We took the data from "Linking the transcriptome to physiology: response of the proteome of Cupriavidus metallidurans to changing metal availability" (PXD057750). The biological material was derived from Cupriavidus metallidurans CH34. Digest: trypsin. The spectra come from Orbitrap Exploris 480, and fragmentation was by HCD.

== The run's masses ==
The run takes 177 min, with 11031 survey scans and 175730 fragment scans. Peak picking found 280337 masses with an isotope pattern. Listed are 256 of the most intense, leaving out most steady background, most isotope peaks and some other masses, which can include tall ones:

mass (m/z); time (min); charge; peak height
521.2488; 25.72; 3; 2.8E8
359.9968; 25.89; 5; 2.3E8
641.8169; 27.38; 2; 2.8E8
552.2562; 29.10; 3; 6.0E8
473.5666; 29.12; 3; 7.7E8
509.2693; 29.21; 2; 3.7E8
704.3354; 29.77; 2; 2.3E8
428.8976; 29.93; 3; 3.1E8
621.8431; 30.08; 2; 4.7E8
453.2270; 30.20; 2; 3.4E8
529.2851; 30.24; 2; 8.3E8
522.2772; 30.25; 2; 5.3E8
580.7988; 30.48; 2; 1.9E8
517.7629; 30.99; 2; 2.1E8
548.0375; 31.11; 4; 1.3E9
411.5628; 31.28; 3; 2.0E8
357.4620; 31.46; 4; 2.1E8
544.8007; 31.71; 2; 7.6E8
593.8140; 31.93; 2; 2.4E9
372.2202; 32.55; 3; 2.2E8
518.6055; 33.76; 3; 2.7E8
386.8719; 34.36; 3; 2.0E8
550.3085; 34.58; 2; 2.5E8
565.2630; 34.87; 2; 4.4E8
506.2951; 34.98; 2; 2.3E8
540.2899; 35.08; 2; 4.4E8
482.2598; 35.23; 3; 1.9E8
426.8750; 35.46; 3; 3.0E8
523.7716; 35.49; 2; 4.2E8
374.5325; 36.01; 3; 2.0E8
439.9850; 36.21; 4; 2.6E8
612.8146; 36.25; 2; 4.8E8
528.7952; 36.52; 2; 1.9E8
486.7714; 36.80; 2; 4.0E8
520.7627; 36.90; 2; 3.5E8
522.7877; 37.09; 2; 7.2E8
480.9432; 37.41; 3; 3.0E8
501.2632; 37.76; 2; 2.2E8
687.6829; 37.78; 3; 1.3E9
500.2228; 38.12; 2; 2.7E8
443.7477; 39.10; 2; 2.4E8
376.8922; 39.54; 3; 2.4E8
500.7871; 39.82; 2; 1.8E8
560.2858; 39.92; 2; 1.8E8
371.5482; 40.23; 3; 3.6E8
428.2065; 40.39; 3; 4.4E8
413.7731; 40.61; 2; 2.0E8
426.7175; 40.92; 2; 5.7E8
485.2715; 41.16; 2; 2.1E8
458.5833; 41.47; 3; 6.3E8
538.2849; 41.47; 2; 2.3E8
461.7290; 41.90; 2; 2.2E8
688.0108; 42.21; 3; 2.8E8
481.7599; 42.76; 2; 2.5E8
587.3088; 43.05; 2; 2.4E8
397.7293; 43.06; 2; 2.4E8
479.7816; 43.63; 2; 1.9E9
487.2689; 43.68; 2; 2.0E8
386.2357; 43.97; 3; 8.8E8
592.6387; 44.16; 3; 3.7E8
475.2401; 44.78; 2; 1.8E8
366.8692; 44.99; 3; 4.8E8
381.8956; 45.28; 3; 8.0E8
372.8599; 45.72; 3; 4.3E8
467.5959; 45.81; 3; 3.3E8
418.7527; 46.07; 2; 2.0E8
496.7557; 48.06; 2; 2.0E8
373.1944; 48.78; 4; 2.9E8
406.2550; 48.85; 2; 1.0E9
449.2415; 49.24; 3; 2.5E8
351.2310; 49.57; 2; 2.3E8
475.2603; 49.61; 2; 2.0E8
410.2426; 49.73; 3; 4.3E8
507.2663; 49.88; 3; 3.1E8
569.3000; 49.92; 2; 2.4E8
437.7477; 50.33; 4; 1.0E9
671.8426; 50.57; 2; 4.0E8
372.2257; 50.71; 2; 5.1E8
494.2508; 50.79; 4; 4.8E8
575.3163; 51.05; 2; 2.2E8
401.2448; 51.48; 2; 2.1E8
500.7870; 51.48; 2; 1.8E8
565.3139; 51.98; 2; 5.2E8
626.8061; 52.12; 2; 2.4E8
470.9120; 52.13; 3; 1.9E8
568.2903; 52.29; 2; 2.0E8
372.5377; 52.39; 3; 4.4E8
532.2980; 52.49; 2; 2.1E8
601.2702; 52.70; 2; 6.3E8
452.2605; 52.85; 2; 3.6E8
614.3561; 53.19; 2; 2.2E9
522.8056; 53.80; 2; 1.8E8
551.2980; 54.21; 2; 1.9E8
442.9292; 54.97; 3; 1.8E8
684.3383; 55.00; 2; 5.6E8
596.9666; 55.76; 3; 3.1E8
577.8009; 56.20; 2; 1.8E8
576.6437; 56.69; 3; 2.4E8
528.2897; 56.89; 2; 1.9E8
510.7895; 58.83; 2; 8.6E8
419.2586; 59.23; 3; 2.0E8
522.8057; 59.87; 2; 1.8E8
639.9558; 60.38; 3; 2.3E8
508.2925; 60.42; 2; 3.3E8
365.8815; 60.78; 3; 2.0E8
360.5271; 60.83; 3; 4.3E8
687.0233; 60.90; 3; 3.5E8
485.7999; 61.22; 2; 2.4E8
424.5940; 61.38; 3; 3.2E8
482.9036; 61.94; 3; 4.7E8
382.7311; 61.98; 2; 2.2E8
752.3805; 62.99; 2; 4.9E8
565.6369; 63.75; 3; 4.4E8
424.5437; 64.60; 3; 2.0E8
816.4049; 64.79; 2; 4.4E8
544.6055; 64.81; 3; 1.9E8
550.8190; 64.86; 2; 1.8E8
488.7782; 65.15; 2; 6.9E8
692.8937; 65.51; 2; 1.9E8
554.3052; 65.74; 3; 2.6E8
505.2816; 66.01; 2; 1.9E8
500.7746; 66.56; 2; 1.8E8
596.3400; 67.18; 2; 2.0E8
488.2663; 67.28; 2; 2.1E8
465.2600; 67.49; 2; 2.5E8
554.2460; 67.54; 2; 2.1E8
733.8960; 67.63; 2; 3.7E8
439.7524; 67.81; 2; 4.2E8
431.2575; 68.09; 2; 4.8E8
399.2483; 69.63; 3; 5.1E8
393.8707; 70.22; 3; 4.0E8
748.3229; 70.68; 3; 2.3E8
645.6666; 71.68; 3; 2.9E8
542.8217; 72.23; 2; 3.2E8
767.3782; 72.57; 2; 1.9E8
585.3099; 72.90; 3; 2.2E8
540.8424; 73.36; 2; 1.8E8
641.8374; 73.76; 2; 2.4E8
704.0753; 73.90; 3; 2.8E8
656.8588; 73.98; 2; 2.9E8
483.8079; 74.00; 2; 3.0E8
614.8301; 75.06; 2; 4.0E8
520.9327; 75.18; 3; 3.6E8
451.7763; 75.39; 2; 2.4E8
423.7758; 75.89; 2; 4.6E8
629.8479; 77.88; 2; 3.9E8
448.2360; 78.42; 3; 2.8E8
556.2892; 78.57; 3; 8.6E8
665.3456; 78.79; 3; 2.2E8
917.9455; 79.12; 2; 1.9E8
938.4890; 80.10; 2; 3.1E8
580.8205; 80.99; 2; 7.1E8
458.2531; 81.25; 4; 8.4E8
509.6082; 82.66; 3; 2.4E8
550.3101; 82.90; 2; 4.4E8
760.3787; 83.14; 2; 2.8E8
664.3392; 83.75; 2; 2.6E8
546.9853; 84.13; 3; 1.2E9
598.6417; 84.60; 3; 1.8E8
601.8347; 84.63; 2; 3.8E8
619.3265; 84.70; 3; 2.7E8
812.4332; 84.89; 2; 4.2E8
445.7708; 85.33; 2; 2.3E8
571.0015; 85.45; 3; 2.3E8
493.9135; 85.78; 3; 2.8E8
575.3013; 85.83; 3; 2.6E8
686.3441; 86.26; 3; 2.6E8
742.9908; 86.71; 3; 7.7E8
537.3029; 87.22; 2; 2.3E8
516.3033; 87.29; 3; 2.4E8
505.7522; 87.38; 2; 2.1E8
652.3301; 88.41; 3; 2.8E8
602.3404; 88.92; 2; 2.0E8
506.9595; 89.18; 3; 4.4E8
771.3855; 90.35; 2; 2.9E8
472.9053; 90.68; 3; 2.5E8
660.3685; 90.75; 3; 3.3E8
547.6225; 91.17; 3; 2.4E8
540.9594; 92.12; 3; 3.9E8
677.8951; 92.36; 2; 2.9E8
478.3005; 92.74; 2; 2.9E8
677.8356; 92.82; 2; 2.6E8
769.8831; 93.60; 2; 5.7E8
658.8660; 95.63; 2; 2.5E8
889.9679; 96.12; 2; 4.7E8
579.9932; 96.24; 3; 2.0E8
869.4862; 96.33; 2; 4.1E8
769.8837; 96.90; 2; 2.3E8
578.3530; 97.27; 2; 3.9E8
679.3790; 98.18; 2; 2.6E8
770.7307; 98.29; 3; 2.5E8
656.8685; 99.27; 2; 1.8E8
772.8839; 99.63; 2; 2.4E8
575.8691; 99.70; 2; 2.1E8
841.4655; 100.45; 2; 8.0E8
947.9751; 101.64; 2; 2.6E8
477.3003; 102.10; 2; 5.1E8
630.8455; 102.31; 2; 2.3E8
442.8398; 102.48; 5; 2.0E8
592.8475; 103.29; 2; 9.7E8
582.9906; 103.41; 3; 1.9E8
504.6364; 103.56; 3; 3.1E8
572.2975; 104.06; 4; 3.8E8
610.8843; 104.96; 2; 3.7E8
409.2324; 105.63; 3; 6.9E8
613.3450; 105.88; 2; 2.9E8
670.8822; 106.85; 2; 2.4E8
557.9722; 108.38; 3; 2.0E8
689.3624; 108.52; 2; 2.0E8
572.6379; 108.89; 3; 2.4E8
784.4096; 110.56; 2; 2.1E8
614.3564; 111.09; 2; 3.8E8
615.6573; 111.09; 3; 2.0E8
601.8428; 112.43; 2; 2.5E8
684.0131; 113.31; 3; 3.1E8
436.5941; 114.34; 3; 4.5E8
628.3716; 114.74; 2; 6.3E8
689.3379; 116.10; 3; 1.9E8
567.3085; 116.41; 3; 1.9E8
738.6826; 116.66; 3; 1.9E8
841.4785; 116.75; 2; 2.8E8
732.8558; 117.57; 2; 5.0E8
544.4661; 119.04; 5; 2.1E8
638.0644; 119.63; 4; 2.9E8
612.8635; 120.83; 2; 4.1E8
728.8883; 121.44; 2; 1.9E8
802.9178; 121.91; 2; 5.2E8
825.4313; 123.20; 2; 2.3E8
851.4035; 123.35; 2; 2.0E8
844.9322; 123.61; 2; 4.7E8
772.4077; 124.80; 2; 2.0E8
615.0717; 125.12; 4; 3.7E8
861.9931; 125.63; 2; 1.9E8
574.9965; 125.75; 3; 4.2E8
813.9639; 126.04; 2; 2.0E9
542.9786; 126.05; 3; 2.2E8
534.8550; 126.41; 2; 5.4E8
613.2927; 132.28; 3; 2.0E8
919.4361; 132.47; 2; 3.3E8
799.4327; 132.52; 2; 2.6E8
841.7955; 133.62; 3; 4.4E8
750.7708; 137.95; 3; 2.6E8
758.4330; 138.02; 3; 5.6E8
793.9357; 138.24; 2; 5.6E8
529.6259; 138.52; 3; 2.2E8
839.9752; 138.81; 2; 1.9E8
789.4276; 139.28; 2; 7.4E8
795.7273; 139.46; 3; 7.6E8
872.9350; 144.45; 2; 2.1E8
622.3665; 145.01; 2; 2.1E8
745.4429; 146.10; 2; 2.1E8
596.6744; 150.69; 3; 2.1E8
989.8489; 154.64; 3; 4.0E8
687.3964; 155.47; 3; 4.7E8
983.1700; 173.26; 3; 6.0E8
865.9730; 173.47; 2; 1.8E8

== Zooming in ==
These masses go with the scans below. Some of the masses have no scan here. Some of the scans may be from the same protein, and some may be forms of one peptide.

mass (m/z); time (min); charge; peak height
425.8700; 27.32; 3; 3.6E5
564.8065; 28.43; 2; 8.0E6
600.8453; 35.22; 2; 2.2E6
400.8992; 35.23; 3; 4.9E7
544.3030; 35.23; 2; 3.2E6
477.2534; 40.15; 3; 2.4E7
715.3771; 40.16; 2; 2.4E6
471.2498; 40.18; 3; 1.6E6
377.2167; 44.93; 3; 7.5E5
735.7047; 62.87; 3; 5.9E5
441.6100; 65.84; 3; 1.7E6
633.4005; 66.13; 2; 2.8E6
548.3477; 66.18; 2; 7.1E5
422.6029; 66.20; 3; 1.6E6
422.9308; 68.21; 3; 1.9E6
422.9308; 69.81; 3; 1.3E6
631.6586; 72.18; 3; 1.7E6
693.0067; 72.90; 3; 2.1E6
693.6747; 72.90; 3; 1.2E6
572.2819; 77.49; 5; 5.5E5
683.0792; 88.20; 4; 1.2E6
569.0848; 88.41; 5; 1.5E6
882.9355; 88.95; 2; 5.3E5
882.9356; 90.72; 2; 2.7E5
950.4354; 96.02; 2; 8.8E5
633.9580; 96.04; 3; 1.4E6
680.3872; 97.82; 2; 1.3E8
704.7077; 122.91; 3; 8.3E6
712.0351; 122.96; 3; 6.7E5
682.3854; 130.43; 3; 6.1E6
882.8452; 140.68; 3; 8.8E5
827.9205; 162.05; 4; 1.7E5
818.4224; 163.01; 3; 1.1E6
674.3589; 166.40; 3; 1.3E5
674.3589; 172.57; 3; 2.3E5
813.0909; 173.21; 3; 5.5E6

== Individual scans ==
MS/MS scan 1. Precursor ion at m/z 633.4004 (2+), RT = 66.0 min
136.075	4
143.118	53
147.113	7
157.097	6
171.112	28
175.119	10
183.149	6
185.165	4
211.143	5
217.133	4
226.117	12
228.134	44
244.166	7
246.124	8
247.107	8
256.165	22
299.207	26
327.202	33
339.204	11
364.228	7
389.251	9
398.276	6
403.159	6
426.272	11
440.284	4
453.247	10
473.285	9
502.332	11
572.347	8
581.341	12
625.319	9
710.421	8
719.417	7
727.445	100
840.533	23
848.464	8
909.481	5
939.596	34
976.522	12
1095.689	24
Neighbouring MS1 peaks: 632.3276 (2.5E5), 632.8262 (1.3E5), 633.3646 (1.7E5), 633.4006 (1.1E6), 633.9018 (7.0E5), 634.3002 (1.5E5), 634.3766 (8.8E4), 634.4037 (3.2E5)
Rank 1: AVGVVIPQLNKK
P(correct): 99%
From: Glyceraldehyde-3-phosphate dehydrogenase (cbbG2, Q1LJ24)
What each peak is: 727.445 y6, 143.118 a2, 228.134 b3, 939.596 y8, 327.202 b4, 171.112 b2, 299.207 a4, 1095.689 y10, 840.533 y7, 256.165 int(VGV), 581.341 int(PQLNK), 226.117 int(PQ), 502.332 y4, 426.272 b5, 339.204 int(IPQ), 453.247 int(PQLN), 389.251 y3, 710.421 y6-17, 147.113 y1, 364.228 y6(2+), 398.276 a5, 183.149 int(IP-28), 157.097 int(VG), 211.143 int(IP)

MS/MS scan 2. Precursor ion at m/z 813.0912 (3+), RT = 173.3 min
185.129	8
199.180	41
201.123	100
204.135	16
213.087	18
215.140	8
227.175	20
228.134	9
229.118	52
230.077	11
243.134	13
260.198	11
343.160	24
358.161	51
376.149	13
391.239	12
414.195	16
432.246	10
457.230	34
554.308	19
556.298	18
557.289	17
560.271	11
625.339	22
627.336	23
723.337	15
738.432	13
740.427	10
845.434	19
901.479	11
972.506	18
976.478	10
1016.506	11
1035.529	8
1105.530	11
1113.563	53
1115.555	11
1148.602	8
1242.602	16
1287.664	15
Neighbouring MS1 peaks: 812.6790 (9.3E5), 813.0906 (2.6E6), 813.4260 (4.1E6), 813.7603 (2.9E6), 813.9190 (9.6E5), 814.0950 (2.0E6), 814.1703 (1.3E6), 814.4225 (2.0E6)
Rank 1: DIEVVAINDLLEPDYLAYMLK
P(correct): 99%
From: Glyceraldehyde-3-phosphate dehydrogenase (cbbG2, Q1LJ24)
What each peak is: 201.123 a2, 1113.563 y9, 229.118 b2, 358.161 b3, 457.230 b4, 343.160 int(IND), 627.336 b6, 625.339 y5, 554.308 y4, 213.087 int(PD), 556.298 b5, 557.289 y9(2+), 1242.602 y10, 723.337 int(PDYLAY), 738.432 y6, 376.149 int(PDY), 243.134 int(IE), 391.239 y3, 1016.506 y8, 901.479 y7, 560.271 int(PDYLA), 230.077 int(ND), 260.198 y2, 740.427 b7, 228.134 int(IN), 215.140 int(IE-28), 185.129 int(AI)
Likely interfering peptide: IIGGGIVGTHAGDLISEVC(+57.02)LAIEMGADAVDIGK (4+, m/z 813.67): 204.135 y2, 227.175 b2, 432.246 y4, 845.434 y9, 976.478 y10, 1148.602 b13

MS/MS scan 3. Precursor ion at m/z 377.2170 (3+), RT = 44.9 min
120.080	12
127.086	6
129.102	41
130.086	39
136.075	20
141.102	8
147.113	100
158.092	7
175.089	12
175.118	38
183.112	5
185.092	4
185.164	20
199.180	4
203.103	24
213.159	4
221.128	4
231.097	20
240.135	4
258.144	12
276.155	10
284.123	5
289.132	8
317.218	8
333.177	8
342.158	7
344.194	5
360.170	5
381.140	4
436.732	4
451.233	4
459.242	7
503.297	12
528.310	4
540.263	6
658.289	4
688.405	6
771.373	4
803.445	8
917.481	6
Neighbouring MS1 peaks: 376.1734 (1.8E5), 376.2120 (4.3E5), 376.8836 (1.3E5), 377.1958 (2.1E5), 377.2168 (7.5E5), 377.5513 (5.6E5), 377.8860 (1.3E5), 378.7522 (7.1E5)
Rank 1: VLNDK(+57.02)WGIK
P(correct): 75%
From: Glyceraldehyde-3-phosphate dehydrogenase (cbbG2, Q1LJ24), if the peptide is right
What each peak is: 147.113 y1, 129.102 y1-18, 130.086 y1-17, 185.164 a2, 503.297 y4, 317.218 y3, 803.445 y6, 459.242 y7(2+), 917.481 y7, 344.194 y8(3+), 213.159 b2

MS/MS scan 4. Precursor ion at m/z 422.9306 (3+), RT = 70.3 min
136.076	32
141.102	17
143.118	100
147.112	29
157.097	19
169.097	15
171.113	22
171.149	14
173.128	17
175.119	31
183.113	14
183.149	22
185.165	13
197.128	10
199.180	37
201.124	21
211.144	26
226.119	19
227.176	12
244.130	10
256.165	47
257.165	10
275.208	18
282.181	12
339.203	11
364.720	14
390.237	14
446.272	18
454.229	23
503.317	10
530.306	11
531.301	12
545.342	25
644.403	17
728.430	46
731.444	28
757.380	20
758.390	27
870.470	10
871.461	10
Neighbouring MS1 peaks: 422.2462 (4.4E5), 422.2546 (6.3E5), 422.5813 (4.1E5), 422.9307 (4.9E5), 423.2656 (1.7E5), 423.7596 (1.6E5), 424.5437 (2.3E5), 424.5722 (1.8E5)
Compared with scan 1, this peptide measures about 0.98 Da heavier. The peaks in common include scan 1's b2 and y1. Moved by the same mass, divided by the ion's charge: scan 1's y3 to 390.237, y4 to 503.317, y6 to 728.430, y6(2+) to 364.720.
Rank 1: AVGVVIPQLN(+0.98)KK
P(correct): 99%
From: Glyceraldehyde-3-phosphate dehydrogenase (cbbG2, Q1LJ24)
What each peak is: 143.118 a2, 256.165 int(VGV), 728.430 y6, 147.112 y1, 454.229 int(PQLN(+0.98)), 171.113 b2, 275.208 y2, 364.720 y6(2+), 390.237 y3, 339.203 int(IPQ), 503.317 y4

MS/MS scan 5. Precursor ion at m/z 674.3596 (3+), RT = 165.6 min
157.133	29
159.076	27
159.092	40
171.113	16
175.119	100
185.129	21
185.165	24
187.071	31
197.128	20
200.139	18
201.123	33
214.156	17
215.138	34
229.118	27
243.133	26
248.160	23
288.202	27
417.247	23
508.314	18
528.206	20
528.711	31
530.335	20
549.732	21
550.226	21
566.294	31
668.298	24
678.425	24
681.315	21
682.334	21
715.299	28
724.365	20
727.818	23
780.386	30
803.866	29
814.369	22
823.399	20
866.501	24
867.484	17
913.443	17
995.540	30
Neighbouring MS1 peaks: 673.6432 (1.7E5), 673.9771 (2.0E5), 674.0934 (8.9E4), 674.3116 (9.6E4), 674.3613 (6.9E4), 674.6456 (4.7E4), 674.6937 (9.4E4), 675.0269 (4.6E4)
Rank 1: WGEVGADVVIESTGIFLTK
P(correct): 90%
From: Glyceraldehyde-3-phosphate dehydrogenase (cbbG2, Q1LJ24)
What each peak is: 159.092 imm W, 995.540 y9, 715.299 b7, 866.501 y8, 678.425 y6, 248.160 y2, 814.369 b8, 508.314 y4, 913.443 b9

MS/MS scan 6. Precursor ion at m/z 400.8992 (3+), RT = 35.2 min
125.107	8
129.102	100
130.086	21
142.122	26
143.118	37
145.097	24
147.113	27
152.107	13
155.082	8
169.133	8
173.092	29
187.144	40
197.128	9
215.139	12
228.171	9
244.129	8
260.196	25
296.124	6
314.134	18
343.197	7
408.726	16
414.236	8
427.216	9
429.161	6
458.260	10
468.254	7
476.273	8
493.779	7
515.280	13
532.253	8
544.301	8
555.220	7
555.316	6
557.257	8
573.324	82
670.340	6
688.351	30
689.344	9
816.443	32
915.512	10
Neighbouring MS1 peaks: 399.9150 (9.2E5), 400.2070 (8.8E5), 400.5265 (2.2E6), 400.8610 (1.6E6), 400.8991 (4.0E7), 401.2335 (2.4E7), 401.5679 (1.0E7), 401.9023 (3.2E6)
Rank 1: LTAVKDPSELK
P(correct): 99%
From: Glyceraldehyde-3-phosphate dehydrogenase (cbbG2, Q1LJ24)
What each peak is: 129.102 y1-18, 573.324 y5, 187.144 a2, 816.443 y7, 688.351 y6, 173.092 int(TA), 147.113 y1, 260.196 y2, 145.097 int(TA-28), 130.086 y1-17, 314.134 int(PSE), 408.726 y7(2+), 215.139 b2, 458.260 y8(2+), 915.512 y8, 197.128 b2-18, 228.171 int(VK), 427.216 int(PSEL), 244.129 int(KD), 544.301 y10(2+), 414.236 int(AVKD), 476.273 y4, 155.082 int(TA-18), 493.779 y9(2+), 343.197 int(VKD), 670.340 y6-18, 429.161 int(DPSE), 296.124 int(PSE-18), 555.316 y5-18

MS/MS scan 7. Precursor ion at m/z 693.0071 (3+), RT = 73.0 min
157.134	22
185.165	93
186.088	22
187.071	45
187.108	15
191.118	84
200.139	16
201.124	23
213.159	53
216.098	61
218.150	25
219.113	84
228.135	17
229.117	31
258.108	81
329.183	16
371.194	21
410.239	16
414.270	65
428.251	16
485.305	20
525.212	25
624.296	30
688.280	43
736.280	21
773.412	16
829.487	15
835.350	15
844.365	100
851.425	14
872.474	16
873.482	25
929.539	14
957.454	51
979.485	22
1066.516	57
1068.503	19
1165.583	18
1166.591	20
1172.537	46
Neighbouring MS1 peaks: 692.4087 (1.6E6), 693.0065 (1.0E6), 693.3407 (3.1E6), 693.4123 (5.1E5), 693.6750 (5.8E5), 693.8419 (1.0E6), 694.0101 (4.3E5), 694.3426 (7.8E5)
Rank 1: GEAIISNASC(+57.02)TTNC(+57.02)LAPVAK
P(correct): 90%
From: Glyceraldehyde-3-phosphate dehydrogenase (cbbG2, Q1LJ24)
What each peak is: 258.108 b3, 414.270 y4, 187.071 b2, 218.150 y2, 201.124 y2-17, 371.194 b4, 485.305 y5, 200.139 y2-18, 872.474 y8
Likely interfering peptide: VLSQIGVYC(+57.02)MSK (2+, m/z 692.85): 213.159 b2, 428.251 b4, 525.212 y4, 688.280 y5, 844.365 y7, 957.454 y8, 1172.537 y10

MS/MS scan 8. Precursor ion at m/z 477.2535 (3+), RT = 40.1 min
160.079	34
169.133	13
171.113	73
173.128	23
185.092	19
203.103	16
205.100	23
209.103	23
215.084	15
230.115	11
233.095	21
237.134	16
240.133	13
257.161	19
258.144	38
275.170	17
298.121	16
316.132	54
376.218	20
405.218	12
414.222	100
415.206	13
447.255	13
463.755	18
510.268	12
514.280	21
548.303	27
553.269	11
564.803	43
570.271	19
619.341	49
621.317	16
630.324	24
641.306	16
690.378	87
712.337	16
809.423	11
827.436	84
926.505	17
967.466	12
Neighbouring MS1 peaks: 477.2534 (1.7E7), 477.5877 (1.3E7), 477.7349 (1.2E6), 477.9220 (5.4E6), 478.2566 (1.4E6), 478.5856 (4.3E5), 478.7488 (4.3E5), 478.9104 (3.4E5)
Rank 1: GLMTTVHAATATQK
P(correct): 99%
From: Glyceraldehyde-3-phosphate dehydrogenase (cbbG2, Q1LJ24)
What each peak is: 414.222 y8(2+), 690.378 y7, 827.436 y8, 171.113 b2, 619.341 y6, 564.803 y11(2+), 258.144 y2-17, 548.303 y5, 630.324 y12(2+), 205.100 int(MT-28), 209.103 int(HA), 514.280 y10(2+), 233.095 int(MT), 376.218 y3, 257.161 y2-18, 185.092 int(TT-18), 463.755 y9(2+), 926.505 y9, 275.170 y2, 621.317 y12-18(2+), 203.103 int(TT), 237.134 int(VH), 215.084 int(MT-18), 447.255 y4, 405.218 y8-18(2+), 809.423 y8-18, 230.115 int(TQ)

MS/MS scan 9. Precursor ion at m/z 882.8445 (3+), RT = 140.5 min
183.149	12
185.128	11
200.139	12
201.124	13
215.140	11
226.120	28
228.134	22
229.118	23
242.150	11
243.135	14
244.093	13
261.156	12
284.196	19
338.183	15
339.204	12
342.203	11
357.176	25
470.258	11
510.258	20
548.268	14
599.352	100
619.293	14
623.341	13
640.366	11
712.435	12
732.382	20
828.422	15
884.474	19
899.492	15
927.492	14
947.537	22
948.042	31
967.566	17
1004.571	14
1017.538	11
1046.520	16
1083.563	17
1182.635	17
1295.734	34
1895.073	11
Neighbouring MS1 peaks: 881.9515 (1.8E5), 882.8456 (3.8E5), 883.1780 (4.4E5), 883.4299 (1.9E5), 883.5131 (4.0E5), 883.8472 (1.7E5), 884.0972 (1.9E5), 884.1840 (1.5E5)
Rank 1: GILENIIPSSTGAAK(+57.02)AVGVVIPQLNK
P(correct): 35%
From: Glyceraldehyde-3-phosphate dehydrogenase (cbbG2, Q1LJ24), if the peptide is right
What each peak is: 599.352 y5, 948.042 y19(2+) 13C, 357.176 int(LEN), 228.134 int(AVG), 947.537 y19(2+), 510.258 b5-17, 284.196 b3, 1182.635 b12, 623.341 b6-17, 339.204 int(IPQ), 712.435 y6, 261.156 y2, 470.258 int(ILEN), 640.366 b6

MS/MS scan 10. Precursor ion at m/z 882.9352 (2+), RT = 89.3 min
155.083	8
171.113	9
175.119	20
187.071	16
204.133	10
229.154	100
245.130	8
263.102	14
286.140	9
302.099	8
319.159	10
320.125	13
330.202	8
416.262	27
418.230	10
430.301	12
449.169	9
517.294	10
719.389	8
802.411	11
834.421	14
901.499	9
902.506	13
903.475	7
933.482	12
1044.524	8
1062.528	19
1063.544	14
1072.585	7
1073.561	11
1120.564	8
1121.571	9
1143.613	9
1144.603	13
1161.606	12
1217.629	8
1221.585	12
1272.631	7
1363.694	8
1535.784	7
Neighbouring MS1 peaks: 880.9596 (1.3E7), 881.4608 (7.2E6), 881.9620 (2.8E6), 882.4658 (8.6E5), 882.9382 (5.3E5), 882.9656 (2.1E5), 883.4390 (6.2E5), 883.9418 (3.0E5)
Rank 1: FDGEVSVEGNTLVVN(+0.98)GK
P(correct): 98%
From: Glyceraldehyde-3-phosphate dehydrogenase (cbbG2, Q1LJ24)
What each peak is: 263.102 b2, 320.125 b3, 902.506 y9, 204.133 y2, 418.230 y4, 517.294 y5, 319.159 y3, 449.169 b4, 1217.629 y12

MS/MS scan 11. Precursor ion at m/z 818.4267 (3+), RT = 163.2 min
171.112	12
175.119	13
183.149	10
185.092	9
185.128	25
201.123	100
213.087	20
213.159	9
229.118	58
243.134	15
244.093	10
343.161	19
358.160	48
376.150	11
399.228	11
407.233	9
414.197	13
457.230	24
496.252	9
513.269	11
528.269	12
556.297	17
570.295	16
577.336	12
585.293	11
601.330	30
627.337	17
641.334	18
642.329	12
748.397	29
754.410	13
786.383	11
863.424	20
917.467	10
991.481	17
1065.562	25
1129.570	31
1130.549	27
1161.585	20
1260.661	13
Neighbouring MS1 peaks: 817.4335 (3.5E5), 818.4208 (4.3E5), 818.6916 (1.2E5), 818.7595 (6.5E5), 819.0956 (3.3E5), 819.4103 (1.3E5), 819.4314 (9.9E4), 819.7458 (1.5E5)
Compared with scan 2, the neutral mass is about 16.01 Da heavier. The peaks in common include that scan's b2, b3, b4, b5 and b6. Shifted by that mass: that scan's y5 to 641.334, y7 to 917.467, y9 to 1129.570.
Rank 1: DIEVVAINDLLEPDYLAYM(+15.99)LK
P(correct): 90%
From: Glyceraldehyde-3-phosphate dehydrogenase (cbbG2, Q1LJ24)
What each peak is: 201.123 a2, 229.118 b2, 358.160 b3, 1129.570 y9, 1065.562 b10-17, 185.128 int(AI), 457.230 b4, 213.087 int(PD), 343.161 int(IND), 641.334 y5, 627.337 b6, 556.297 b5, 570.295 y4, 243.134 int(IE), 754.410 y6, 414.197 int(AIND), 171.112 int(VA), 577.336 y5-64, 376.150 int(PDY), 917.467 y7, 185.092 int(PD-28), 407.233 y3

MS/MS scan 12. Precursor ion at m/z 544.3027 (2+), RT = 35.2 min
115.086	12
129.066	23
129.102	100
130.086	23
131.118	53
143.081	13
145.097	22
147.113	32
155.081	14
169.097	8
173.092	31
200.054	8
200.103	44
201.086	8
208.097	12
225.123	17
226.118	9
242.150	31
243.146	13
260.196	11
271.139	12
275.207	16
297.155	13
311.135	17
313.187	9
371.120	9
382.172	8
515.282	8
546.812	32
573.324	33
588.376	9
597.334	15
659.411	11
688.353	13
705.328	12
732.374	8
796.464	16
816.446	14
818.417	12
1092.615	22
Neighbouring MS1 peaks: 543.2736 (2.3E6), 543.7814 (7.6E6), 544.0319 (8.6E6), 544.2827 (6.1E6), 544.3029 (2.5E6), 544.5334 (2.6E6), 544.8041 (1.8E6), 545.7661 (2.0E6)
Compared with scan 6, the neutral mass is about 113.08 Da lighter. The two peak together, so the shorter may have broken off the longer in the ion source. The peaks in common include that scan's y1, y2, y5, y6 and y7.
Rank 1: TAVKDPSELK
P(correct): 99%
From: Glyceraldehyde-3-phosphate dehydrogenase (cbbG2, Q1LJ24)
What each peak is: 129.102 y1-18, 573.324 y5, 147.113 y1, 173.092 b2, 130.086 y1-17, 145.097 a2, 155.081 b2-18, 816.446 y7, 688.353 y6, 260.196 y2, 515.282 b5

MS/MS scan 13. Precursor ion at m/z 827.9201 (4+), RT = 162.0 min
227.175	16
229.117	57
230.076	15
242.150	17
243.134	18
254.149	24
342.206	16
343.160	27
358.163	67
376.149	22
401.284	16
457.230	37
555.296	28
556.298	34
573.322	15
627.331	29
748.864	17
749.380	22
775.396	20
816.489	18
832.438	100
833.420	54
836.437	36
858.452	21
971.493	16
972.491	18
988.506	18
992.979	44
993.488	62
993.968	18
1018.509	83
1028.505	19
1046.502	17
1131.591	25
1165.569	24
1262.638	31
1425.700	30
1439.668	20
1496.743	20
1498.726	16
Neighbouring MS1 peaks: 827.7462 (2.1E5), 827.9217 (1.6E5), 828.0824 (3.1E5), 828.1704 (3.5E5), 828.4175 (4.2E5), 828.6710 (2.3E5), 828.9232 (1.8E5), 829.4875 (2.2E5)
Rank 1: DIEVVAINDLLEPDYLAYMLK(+57.02)YDSVHGR
P(correct): 35%
From: Glyceraldehyde-3-phosphate dehydrogenase (cbbG2, Q1LJ24), if the peptide is right
What each peak is: 1018.509 y8, 358.163 b3, 993.488 y16(2+) 13C, 229.117 b2, 992.979 y16(2+), 457.230 b4, 836.437 b8-18, 556.298 b5, 1262.638 y10, 1425.700 y11, 627.331 b6, 555.296 y5, 343.160 int(IND), 1131.591 y9, 376.149 int(PDY), 1496.743 y12, 243.134 int(IE), 748.864 y12(2+), 227.175 int(LL), 230.076 int(ND)

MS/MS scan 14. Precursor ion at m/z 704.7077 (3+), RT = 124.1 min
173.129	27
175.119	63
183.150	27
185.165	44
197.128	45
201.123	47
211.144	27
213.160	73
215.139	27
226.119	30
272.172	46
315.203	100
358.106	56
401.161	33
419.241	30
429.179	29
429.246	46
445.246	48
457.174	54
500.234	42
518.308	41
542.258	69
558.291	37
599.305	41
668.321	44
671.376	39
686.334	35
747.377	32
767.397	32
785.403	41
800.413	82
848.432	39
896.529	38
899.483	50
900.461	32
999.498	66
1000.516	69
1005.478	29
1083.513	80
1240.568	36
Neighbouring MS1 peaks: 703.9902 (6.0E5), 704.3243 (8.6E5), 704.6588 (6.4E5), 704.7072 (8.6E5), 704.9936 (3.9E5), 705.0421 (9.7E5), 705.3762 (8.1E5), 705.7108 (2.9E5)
Rank 1: VPTSDVSVVDLTVELENPAK
P(correct): 98%
From: Glyceraldehyde-3-phosphate dehydrogenase (cbbG2, Q1LJ24)
What each peak is: 315.203 y3, 800.413 y7, 999.498 b10, 899.483 y8, 201.123 y2-17, 429.246 y4, 197.128 b2, 668.321 b7-18, 500.234 b5, 599.305 b6, 785.403 b8, 671.376 y6, 558.291 y5, 686.334 b7, 767.397 b8-18, 215.139 int(LT)

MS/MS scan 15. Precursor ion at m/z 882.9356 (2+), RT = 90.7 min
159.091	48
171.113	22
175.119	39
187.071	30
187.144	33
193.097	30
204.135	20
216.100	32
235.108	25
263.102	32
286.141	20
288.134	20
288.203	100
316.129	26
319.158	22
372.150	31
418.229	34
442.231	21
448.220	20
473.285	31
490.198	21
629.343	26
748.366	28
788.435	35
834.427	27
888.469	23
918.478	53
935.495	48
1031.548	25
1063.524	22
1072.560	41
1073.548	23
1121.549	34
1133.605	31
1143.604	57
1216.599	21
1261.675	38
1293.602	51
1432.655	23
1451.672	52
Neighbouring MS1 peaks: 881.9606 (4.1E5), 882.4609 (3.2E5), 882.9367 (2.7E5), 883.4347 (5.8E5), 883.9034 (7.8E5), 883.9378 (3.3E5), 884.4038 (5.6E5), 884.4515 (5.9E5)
Rank 1: FDGEVSVEGNTLVVN(+0.98)GK
P(correct): 40%
From: Glyceraldehyde-3-phosphate dehydrogenase (cbbG2, Q1LJ24), if the peptide is right
What each peak is: 418.229 y4, 263.102 b2, 235.108 a2, 1031.548 y10, 319.158 y3, 204.135 y2

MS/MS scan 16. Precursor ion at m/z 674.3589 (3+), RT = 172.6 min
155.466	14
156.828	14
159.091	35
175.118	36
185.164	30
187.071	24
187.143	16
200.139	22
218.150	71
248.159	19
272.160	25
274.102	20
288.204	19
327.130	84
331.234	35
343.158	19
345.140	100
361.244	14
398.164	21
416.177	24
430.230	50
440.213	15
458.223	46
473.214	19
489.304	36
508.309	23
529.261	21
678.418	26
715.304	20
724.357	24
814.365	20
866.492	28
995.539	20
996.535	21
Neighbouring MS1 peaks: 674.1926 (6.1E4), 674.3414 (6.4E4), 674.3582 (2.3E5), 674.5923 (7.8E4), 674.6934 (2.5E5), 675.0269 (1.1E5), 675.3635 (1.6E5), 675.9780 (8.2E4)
Same precursor as scan 5, but 7 min later. Shared peaks include that scan's b7, b8, y2, y4, y6, y8 and y9.
Rank 1: WGEVGADVVIESTGIFLTK
P(correct): 90%
From: Glyceraldehyde-3-phosphate dehydrogenase (cbbG2, Q1LJ24)
What each peak is: 159.091 imm W, 866.492 y8, 678.418 y6, 272.160 int(TGI), 508.309 y4, 996.535 y9 13C, 814.365 b8, 715.304 b7, 995.539 y9, 248.159 y2, 343.158 int(GEVG), 361.244 y3

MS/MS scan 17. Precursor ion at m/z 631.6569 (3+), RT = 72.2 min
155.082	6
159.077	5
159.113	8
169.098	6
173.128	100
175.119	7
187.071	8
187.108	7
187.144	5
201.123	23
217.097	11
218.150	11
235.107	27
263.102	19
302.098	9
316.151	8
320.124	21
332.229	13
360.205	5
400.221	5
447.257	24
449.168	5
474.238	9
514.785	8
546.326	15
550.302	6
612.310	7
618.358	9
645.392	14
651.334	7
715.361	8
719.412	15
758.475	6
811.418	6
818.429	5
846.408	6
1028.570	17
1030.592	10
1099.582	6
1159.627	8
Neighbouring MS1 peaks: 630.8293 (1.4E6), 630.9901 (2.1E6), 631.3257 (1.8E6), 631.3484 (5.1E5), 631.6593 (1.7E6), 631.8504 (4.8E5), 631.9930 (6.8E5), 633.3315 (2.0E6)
Compared with scan 10, the neutral mass is about 128.09 Da heavier. Shared peaks include scan 10's b2, b3 and b4. Moved by the same mass: that scan's y2 to 332.229 (y3 here), y3 to 447.257 (y4 here), y4 to 546.326 (y5 here), y5 to 645.392 (y6 here), y9 to 1030.592 (y10 here).
Rank 1: FDGEVSVEGNTLVVN(+0.98)GKK
P(correct): 95%
From: Glyceraldehyde-3-phosphate dehydrogenase (cbbG2, Q1LJ24)
What each peak is: 235.107 a2, 447.257 y4, 320.124 b3, 263.102 b2, 546.326 y5, 645.392 y6, 332.229 y3, 1030.592 y10, 302.098 int(DGE), 1159.627 y11, 316.151 int(EVS), 758.475 y7, 449.168 b4, 400.221 int(VN(+0.98)GK)

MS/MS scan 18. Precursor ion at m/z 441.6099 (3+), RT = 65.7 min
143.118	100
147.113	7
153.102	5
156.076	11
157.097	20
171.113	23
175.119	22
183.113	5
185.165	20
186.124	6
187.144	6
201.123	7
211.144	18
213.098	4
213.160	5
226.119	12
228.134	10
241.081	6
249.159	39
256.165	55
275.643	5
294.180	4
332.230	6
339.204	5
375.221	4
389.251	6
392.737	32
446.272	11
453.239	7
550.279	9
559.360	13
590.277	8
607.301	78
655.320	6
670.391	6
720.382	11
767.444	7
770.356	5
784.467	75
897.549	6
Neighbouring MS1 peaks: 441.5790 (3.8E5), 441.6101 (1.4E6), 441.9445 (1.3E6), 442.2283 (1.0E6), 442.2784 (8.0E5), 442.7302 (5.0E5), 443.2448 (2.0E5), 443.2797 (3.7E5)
Against scan 1, the neutral mass is about 57.02 Da heavier. Recurring here: that scan's b2, b3 and y1. Moved by the same mass, divided by the ion's charge: that scan's y3 to 446.272, y4 to 559.360, y6 to 784.467, y6(2+) to 392.737, y7 to 897.549.
Rank 1: AVGVVIPQLNK(+57.02)K
P(correct): 85%
From: Glyceraldehyde-3-phosphate dehydrogenase (cbbG2, Q1LJ24)
What each peak is: 143.118 a2, 784.467 y6, 256.165 int(VGV), 392.737 y6(2+), 171.113 b2, 157.097 int(VG), 185.165 int(VI-28), 211.144 int(IP), 559.360 y4, 226.119 int(PQ), 446.272 y3, 228.134 b3, 147.113 y1, 767.444 y6-17, 897.549 y7, 670.391 y5-17, 332.230 y2, 339.204 int(IPQ), 213.160 int(VI), 153.102 b2-18

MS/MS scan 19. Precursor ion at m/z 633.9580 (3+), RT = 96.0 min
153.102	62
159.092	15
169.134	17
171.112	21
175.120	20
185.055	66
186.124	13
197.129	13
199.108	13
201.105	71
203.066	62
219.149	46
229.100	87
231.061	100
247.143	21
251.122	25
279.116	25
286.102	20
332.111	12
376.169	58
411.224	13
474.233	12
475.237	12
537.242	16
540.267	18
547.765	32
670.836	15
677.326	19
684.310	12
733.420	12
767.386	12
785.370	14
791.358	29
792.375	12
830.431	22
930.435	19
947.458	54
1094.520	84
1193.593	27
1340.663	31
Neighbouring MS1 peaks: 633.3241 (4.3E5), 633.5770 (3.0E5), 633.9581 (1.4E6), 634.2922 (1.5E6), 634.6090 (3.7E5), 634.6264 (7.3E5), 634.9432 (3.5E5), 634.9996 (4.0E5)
Rank 1: DDTPMFVFGVNHETYK
P(correct): 99%
From: Glyceraldehyde-3-phosphate dehydrogenase (cbbG2, Q1LJ24)
What each peak is: 231.061 b2, 229.100 int(PM), 1094.520 y9, 201.105 int(PM-28), 203.066 a2, 376.169 int(PMF), 947.458 y8, 219.149 int(FV-28), 547.765 y9(2+), 1340.663 y11, 1193.593 y10, 279.116 int(MF), 251.122 int(MF-28), 247.143 int(FV), 171.112 int(TP-28), 930.435 y8-17, 677.326 y5, 540.267 y4, 670.836 y11(2+), 411.224 y3, 199.108 int(TP), 332.111 b3, 475.237 int(PMFV), 474.233 y8(2+)

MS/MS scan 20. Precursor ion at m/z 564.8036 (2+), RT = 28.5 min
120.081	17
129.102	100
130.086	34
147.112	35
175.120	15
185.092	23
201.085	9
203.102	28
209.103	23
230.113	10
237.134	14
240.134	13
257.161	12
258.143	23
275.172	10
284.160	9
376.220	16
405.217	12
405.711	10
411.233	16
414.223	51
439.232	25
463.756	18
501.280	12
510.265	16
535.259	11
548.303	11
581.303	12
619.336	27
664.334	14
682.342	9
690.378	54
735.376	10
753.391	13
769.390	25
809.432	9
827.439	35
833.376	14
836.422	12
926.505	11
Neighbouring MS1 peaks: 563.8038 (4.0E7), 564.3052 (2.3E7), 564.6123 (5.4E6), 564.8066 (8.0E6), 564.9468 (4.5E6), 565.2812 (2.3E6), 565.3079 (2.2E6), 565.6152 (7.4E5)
Relative to scan 8, this peptide measures about 301.15 Da lighter. Shared peaks include scan 8's y3, y5, y6, y7, y8, y8(2+), y9 and y9(2+).
Rank 1: TTVHAATATQK
P(correct): 99%
From: Glyceraldehyde-3-phosphate dehydrogenase (cbbG2, Q1LJ24)
What each peak is: 129.102 y1-18, 690.378 y7, 414.223 y8(2+), 147.112 y1, 827.439 y8, 130.086 y1-17, 203.102 b2, 619.336 y6, 439.232 b4, 185.092 b2-18, 209.103 int(HA), 258.143 y2-17, 463.756 y9(2+), 510.265 b5, 411.233 a4, 376.220 y3, 664.334 b7-18, 237.134 int(VH), 753.391 b8, 581.303 b6, 836.422 b9-18, 405.217 y8-18(2+), 257.161 y2-18, 926.505 y9, 548.303 y5, 405.711 y8-17(2+), 735.376 b8-18, 230.113 int(TQ), 275.172 y2, 284.160 b3-18, 682.342 b7, 809.432 y8-18

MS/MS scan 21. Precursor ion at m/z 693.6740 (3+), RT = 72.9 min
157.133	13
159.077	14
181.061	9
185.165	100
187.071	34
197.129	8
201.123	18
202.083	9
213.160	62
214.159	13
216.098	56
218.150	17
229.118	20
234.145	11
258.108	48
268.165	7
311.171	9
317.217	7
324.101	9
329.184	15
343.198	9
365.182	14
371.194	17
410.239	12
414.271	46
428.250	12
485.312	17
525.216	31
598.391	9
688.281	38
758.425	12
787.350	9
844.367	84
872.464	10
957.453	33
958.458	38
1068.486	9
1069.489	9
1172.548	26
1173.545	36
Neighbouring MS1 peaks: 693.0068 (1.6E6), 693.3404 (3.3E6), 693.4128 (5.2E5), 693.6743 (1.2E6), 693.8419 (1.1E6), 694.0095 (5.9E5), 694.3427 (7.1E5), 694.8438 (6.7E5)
Rank 1: GEAIISNASC(+57.02)TTNC(+57.02)LAPVAK at M+2
P(correct): 98%
From: Glyceraldehyde-3-phosphate dehydrogenase (cbbG2, Q1LJ24)
What each peak is: 258.108 b3, 414.271 y4, 187.071 b2, 201.123 y2-17, 218.150 y2, 371.194 b4, 485.312 y5, 159.077 a2, 428.250 int(IISN), 758.425 y7, 872.464 y8, 598.391 y6, 343.198 a4, 268.165 int(APV), 317.217 y3

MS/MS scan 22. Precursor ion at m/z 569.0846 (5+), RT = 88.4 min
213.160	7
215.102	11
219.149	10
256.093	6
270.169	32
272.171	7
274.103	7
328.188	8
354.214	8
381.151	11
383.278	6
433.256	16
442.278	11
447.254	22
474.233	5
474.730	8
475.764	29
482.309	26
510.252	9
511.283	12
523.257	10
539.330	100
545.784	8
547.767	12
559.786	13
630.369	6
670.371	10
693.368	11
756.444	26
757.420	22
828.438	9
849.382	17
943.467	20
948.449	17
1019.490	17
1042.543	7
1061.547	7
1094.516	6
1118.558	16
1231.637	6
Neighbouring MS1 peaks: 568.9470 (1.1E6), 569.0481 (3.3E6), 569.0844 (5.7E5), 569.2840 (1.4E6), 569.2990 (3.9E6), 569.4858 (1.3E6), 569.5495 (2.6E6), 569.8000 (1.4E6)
Compared with scan 19, this peptide measures about 941.53 Da heavier. Recurring here: scan 19's y8(2+), y9 and y9(2+).
Rank 1: KVIMSAPSKDDTPMFVFGVNHETYK
P(correct): 60%
From: Glyceraldehyde-3-phosphate dehydrogenase (cbbG2, Q1LJ24), if the peptide is right
What each peak is: 547.767 y9(2+), 1094.516 y9, 630.369 b6, 474.233 y8(2+)

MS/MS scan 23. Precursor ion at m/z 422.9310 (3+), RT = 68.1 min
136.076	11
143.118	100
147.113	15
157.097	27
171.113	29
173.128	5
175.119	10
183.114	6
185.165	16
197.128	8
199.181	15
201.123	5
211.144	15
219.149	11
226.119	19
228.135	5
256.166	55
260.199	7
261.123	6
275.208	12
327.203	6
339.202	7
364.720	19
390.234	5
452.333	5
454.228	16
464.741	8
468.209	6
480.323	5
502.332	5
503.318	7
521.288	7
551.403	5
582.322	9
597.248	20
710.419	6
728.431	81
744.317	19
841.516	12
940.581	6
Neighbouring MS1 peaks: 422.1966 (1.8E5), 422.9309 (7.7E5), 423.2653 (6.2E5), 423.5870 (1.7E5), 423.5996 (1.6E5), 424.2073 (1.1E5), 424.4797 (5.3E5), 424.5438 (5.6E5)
The same precursor as scan 4, but 2 min earlier. Shared peaks include that scan's b2, y1, y2, y3, y4, y6 and y6(2+).
Rank 1: AVGVVIPQLN(+0.98)KK
P(correct): 98%
From: Glyceraldehyde-3-phosphate dehydrogenase (cbbG2, Q1LJ24)
What each peak is: 143.118 a2, 728.431 y6, 256.166 int(VGV), 171.113 b2, 157.097 int(VG), 226.119 int(PQ), 364.720 y6(2+), 454.228 int(PQLN(+0.98)), 211.144 int(IP), 147.113 y1, 841.516 y7, 275.208 y2, 582.322 int(PQLN(+0.98)K), 503.318 y4, 339.202 int(IPQ), 940.581 y8, 327.203 b4, 228.135 b3, 390.234 y3

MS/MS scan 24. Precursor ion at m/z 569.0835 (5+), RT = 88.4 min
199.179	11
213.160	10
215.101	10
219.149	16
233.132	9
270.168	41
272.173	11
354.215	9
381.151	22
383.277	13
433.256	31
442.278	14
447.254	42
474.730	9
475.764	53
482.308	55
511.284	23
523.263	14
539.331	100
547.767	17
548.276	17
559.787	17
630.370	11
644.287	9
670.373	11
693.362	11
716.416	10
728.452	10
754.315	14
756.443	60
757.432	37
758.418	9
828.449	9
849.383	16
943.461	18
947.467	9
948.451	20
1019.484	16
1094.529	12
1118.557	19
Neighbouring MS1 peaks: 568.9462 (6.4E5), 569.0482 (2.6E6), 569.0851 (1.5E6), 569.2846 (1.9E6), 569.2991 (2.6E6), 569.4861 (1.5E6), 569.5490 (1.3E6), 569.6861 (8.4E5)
Against scan 19, the neutral mass is about 941.53 Da heavier. Recurring here: that scan's y8, y9 and y9(2+).
Rank 1: KVIMSAPSKDDTPMFVFGVNHETYK
P(correct): 60%
From: Glyceraldehyde-3-phosphate dehydrogenase (cbbG2, Q1LJ24), if the peptide is right
What each peak is: 547.767 y9(2+), 1094.529 y9, 630.370 b6, 947.467 y8

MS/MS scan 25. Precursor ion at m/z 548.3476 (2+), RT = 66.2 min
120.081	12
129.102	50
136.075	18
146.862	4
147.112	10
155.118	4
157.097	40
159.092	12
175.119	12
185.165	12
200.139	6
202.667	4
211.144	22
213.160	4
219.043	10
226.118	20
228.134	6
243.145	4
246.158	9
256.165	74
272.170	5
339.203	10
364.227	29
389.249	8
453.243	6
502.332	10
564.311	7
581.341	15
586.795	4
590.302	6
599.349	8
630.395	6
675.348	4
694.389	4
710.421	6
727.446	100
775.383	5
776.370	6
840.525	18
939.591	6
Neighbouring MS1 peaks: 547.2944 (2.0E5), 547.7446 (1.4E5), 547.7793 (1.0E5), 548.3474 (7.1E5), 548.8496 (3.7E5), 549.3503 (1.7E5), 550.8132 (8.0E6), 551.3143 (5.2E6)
Compared with scan 1, this peptide measures about 170.11 Da lighter. Recurring here: scan 1's y1, y3, y4, y6, y6(2+), y7 and y8. Moved by the same mass: scan 1's b4 to 157.097 (b2 here), b5 to 256.165 (b3 here).
Rank 1: GVVIPQLNKK
P(correct): 99%
From: Glyceraldehyde-3-phosphate dehydrogenase (cbbG2, Q1LJ24)
What each peak is: 727.446 y6, 256.165 b3, 129.102 a2, 157.097 b2, 364.227 y6(2+), 211.144 int(IP), 226.118 int(PQ), 840.525 y7, 581.341 int(PQLNK), 185.165 int(VI-28), 147.112 y1, 502.332 y4, 339.203 int(IPQ), 389.249 y3, 630.395 y5, 939.591 y8, 200.139 int(LN-28), 710.421 y6-17, 453.243 int(PQLN), 228.134 int(LN), 213.160 int(VI), 243.145 int(NK)

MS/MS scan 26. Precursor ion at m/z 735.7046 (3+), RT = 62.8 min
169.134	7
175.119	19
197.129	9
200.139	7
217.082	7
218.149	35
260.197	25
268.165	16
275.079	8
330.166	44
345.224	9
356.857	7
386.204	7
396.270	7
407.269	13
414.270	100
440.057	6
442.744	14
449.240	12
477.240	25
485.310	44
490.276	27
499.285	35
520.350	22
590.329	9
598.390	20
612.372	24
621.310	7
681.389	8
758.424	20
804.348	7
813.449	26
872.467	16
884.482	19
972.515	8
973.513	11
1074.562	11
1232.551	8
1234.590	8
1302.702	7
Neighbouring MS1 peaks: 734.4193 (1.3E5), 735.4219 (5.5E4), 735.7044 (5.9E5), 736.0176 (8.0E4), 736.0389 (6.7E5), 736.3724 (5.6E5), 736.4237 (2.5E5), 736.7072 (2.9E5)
Relative to scan 7, the neutral mass is about 128.09 Da heavier. Shared peaks include that scan's y2, y4, y5 and y8. Shifted by that mass: that scan's b3 to 386.204 (b4 here), b4 to 499.285 (b5 here).
Rank 1: KGEAIISNASC(+57.02)TTNC(+57.02)LAPVAK
P(correct): 99%
From: Glyceraldehyde-3-phosphate dehydrogenase (cbbG2, Q1LJ24)
What each peak is: 414.270 y4, 485.310 y5, 499.285 b5, 218.149 y2, 813.449 b8, 612.372 b6, 758.424 y7, 598.390 y6, 884.482 b9, 268.165 int(APV), 872.467 y8, 442.744 b9(2+), 973.513 y9, 1074.562 y10, 197.129 int(PV), 681.389 b7-18, 275.079 int(NC(+57.02)), 1234.590 y11, 386.204 b4, 200.139 y2-18, 169.134 int(PV-28)

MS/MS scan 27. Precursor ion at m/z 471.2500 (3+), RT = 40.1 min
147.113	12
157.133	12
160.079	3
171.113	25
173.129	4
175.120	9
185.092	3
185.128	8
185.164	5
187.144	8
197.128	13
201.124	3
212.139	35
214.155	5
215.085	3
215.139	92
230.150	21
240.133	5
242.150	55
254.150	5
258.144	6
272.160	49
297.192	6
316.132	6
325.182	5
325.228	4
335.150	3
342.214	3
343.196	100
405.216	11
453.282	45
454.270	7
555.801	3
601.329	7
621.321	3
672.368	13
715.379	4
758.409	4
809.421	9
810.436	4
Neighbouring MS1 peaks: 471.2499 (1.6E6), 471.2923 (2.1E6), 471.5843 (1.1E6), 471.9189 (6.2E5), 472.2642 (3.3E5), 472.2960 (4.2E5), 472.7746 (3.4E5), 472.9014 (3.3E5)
Rank 1: GLMTTVHAATAT(-18.01)QK
P(correct): 20%
Close rivals: GLMTTVHAAT(-18.01)ATQK, 20%
Positional isomers that this scan does not fully resolve.
From: Glyceraldehyde-3-phosphate dehydrogenase (cbbG2, Q1LJ24), if the peptide is right
What each peak is, taking the likeliest candidate: 171.113 b2, 672.368 y7, 147.113 y1, 405.216 y8(2+), 809.421 y8, 601.329 y6, 258.144 y2-17, 555.801 y11(2+), 621.321 y12(2+)

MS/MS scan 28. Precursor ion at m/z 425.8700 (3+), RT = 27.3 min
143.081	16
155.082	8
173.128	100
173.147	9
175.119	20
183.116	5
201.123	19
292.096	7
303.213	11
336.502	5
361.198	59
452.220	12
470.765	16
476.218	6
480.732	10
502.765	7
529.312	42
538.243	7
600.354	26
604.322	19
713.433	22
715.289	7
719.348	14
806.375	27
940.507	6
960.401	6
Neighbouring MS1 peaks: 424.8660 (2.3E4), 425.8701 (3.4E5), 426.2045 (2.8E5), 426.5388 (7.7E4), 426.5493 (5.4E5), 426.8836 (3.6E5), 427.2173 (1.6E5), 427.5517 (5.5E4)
Rank 1: TVDGPSN(+0.98)KDWR
P(correct): 99%
From: Glyceraldehyde-3-phosphate dehydrogenase (cbbG2, Q1LJ24)
What each peak is: 173.128 a2, 361.198 y2, 806.375 y6, 175.119 y1, 201.123 b2, 604.322 y4, 719.348 y5, 452.220 y7(2+), 480.732 y8(2+), 155.082 int(GP), 538.243 y9(2+)

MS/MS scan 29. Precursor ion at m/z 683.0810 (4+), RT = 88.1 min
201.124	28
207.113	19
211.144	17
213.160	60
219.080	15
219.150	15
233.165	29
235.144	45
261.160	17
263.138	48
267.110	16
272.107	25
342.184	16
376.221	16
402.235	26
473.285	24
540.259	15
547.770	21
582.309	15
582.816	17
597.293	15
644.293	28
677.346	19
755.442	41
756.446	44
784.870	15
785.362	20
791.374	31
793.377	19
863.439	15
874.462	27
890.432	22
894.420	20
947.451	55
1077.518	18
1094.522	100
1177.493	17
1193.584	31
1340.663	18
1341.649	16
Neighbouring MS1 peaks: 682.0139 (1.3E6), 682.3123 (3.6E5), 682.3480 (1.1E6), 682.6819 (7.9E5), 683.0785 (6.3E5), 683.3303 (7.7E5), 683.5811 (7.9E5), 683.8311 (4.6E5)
Against scan 19, this peptide measures about 829.44 Da heavier. The peaks in common include scan 19's y4, y8, y9, y9(2+), y10 and y11.
Rank 1: VIM(+15.99)SAPSKDDTPMFVFGVNHETYK
P(correct): 80%
Close rivals: VIMSAPSKDDTPM(+15.99)FVFGVNHETYK, 10%
Positional isomers that this scan does not fully resolve.
From: Glyceraldehyde-3-phosphate dehydrogenase (cbbG2, Q1LJ24)
What each peak is, taking the likeliest candidate: 1094.522 y9, 213.160 b2, 947.451 y8, 791.374 y6, 1193.584 y10, 890.432 y7, 547.770 y9(2+), 1340.663 y11, 1077.518 y9-17, 342.184 b3-18, 597.293 y10(2+), 784.870 y13(2+), 540.259 y4

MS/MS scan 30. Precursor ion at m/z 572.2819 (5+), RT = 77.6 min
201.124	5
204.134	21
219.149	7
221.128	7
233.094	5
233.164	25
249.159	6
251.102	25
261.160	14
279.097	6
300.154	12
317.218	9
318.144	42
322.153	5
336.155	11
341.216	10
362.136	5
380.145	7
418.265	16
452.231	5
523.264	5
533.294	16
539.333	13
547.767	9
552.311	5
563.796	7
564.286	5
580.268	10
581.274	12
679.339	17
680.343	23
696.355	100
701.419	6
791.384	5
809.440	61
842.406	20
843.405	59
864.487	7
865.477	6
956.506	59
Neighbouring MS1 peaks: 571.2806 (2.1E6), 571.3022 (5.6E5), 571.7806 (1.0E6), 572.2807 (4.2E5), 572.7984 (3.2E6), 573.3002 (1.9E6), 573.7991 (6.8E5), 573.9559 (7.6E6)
Rank 1: KVIMSAPSKDDTPM(+15.99)FVFGVNHETYK
P(correct): 50%
Close rivals: KVIM(+15.99)SAPSKDDTPMFVFGVNHETYK, 5%
Positional isomers that this scan does not fully resolve.
From: Glyceraldehyde-3-phosphate dehydrogenase (cbbG2, Q1LJ24), if the peptide is right
What each peak is, taking the likeliest candidate: 843.405 y14(2+), 547.767 y9(2+), 791.384 y6
Likely interfering peptide: STFLYDTLGK (2+, m/z 572.80): 204.134 y2, 317.218 y3, 336.155 b3, 418.265 y4, 533.294 y5, 696.355 y6, 809.440 y7, 956.506 y8

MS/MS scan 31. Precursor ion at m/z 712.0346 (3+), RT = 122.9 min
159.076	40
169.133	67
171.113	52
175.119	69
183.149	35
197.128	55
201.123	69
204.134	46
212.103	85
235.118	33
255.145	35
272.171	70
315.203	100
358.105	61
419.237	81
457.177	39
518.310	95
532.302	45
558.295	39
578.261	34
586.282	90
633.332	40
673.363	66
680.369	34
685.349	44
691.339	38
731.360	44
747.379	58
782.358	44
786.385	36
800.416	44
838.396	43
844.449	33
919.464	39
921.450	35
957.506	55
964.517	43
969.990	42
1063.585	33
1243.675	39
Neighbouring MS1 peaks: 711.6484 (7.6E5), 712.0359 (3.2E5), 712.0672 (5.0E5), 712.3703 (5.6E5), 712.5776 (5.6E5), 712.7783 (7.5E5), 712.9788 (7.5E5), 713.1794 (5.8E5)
Rank 1: VPTSDVSVVDLTVELENPAK, carrying a sodium ion in place of a proton (+21.982 Da) at an undetermined site
P(correct): 40%
From: Glyceraldehyde-3-phosphate dehydrogenase (cbbG2, Q1LJ24), if the peptide is right
What each peak is: 315.203 y3, 201.123 y2-17, 169.133 a2, 197.128 b2, 558.295 y5, 921.450 y8

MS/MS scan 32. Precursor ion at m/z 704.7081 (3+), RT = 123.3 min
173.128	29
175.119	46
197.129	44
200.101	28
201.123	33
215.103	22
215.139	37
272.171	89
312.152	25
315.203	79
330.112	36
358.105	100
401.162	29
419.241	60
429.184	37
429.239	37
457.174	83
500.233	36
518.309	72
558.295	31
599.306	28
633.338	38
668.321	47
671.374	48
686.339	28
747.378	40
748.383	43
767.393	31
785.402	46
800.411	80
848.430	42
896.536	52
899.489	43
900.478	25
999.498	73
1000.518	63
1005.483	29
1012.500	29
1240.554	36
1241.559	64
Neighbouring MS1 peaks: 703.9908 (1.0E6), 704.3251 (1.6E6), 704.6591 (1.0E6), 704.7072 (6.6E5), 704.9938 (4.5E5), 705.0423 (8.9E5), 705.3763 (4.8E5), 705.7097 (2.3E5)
Same precursor as scan 14. Recurring here: that scan's b8, b10, y3, y4, y5, y6, y7 and y8.
Rank 1: VPTSDVSVVDLTVELENPAK
P(correct): 99%
From: Glyceraldehyde-3-phosphate dehydrogenase (cbbG2, Q1LJ24)
What each peak is: 800.411 y7, 315.203 y3, 999.498 b10, 1000.518 y9, 671.374 y6, 668.321 b7-18, 785.402 b8, 197.129 b2, 899.489 y8, 215.139 int(LT), 429.239 y4, 500.233 b5, 201.123 y2-17, 767.393 b8-18, 558.295 y5, 599.306 b6, 686.339 b7, 215.103 int(DV)

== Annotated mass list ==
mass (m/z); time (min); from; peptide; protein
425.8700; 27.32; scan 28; TVDGPSN(+0.98)KDWR; cbbG2
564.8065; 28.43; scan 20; TTVHAATATQK; cbbG2
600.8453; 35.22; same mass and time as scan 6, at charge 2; LTAVKDPSELK; cbbG2
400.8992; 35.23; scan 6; LTAVKDPSELK; cbbG2
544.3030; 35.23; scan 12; TAVKDPSELK; cbbG2
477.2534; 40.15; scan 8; GLMTTVHAATATQK; cbbG2
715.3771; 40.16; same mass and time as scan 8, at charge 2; GLMTTVHAATATQK; cbbG2
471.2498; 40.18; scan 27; GLMTTVHAATAT(-18.01)QK (only a guess); cbbG2, if the peptide is right
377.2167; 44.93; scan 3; VLNDK(+57.02)WGIK (uncertain); cbbG2, if the peptide is right
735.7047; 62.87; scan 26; KGEAIISNASC(+57.02)TTNC(+57.02)LAPVAK; cbbG2
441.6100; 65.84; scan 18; AVGVVIPQLNK(+57.02)K; cbbG2
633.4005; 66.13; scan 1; AVGVVIPQLNKK; cbbG2
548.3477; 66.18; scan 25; GVVIPQLNKK; cbbG2
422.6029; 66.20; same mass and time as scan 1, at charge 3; AVGVVIPQLNKK; cbbG2
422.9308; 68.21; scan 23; AVGVVIPQLN(+0.98)KK; cbbG2
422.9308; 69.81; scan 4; AVGVVIPQLN(+0.98)KK; cbbG2
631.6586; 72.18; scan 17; FDGEVSVEGNTLVVN(+0.98)GKK; cbbG2
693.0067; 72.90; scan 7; GEAIISNASC(+57.02)TTNC(+57.02)LAPVAK; cbbG2
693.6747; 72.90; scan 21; GEAIISNASC(+57.02)TTNC(+57.02)LAPVAK at M+2; cbbG2
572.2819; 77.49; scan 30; KVIMSAPSKDDTPM(+15.99)FVFGVNHETYK (uncertain); cbbG2, if the peptide is right
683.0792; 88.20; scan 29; VIM(+15.99)SAPSKDDTPMFVFGVNHETYK (site uncertain); cbbG2
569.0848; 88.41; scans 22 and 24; KVIMSAPSKDDTPMFVFGVNHETYK (uncertain); cbbG2, if the peptide is right
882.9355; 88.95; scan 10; FDGEVSVEGNTLVVN(+0.98)GK; cbbG2
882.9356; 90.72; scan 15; FDGEVSVEGNTLVVN(+0.98)GK (only a guess); cbbG2, if the peptide is right
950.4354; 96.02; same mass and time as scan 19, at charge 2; DDTPMFVFGVNHETYK; cbbG2
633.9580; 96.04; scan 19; DDTPMFVFGVNHETYK; cbbG2
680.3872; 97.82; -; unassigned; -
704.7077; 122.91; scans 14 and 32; VPTSDVSVVDLTVELENPAK; cbbG2
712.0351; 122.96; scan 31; VPTSDVSVVDLTVELENPAK and a sodium ion in place of a proton (+21.982 Da), position not fixed by the fragments (only a guess); cbbG2, if the peptide is right
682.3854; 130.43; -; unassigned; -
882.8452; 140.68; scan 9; GILENIIPSSTGAAK(+57.02)AVGVVIPQLNK (only a guess); cbbG2, if the peptide is right
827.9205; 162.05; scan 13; DIEVVAINDLLEPDYLAYMLK(+57.02)YDSVHGR (only a guess); cbbG2, if the peptide is right
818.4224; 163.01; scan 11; DIEVVAINDLLEPDYLAYM(+15.99)LK; cbbG2
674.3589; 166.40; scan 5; WGEVGADVVIESTGIFLTK; cbbG2
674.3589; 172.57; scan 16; WGEVGADVVIESTGIFLTK; cbbG2
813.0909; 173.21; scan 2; DIEVVAINDLLEPDYLAYMLK; cbbG2

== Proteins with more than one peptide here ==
- Scans 1, 2, 4, 5, 6, 7, 8, 10, 11, 12, 14, 16, 17, 18, 19, 20, 21, 23, 25, 26, 28, 29 and 32: 16 peptides of Glyceraldehyde-3-phosphate dehydrogenase (cbbG2, Q1LJ24). These scans cover residues 27-47, 55-72, 75-104, 118-161, 172-196, 215-226 and 234-253 of its 332 residues. Scans 3, 9, 13, 15, 22, 24, 27, 30 and 31 may belong here too.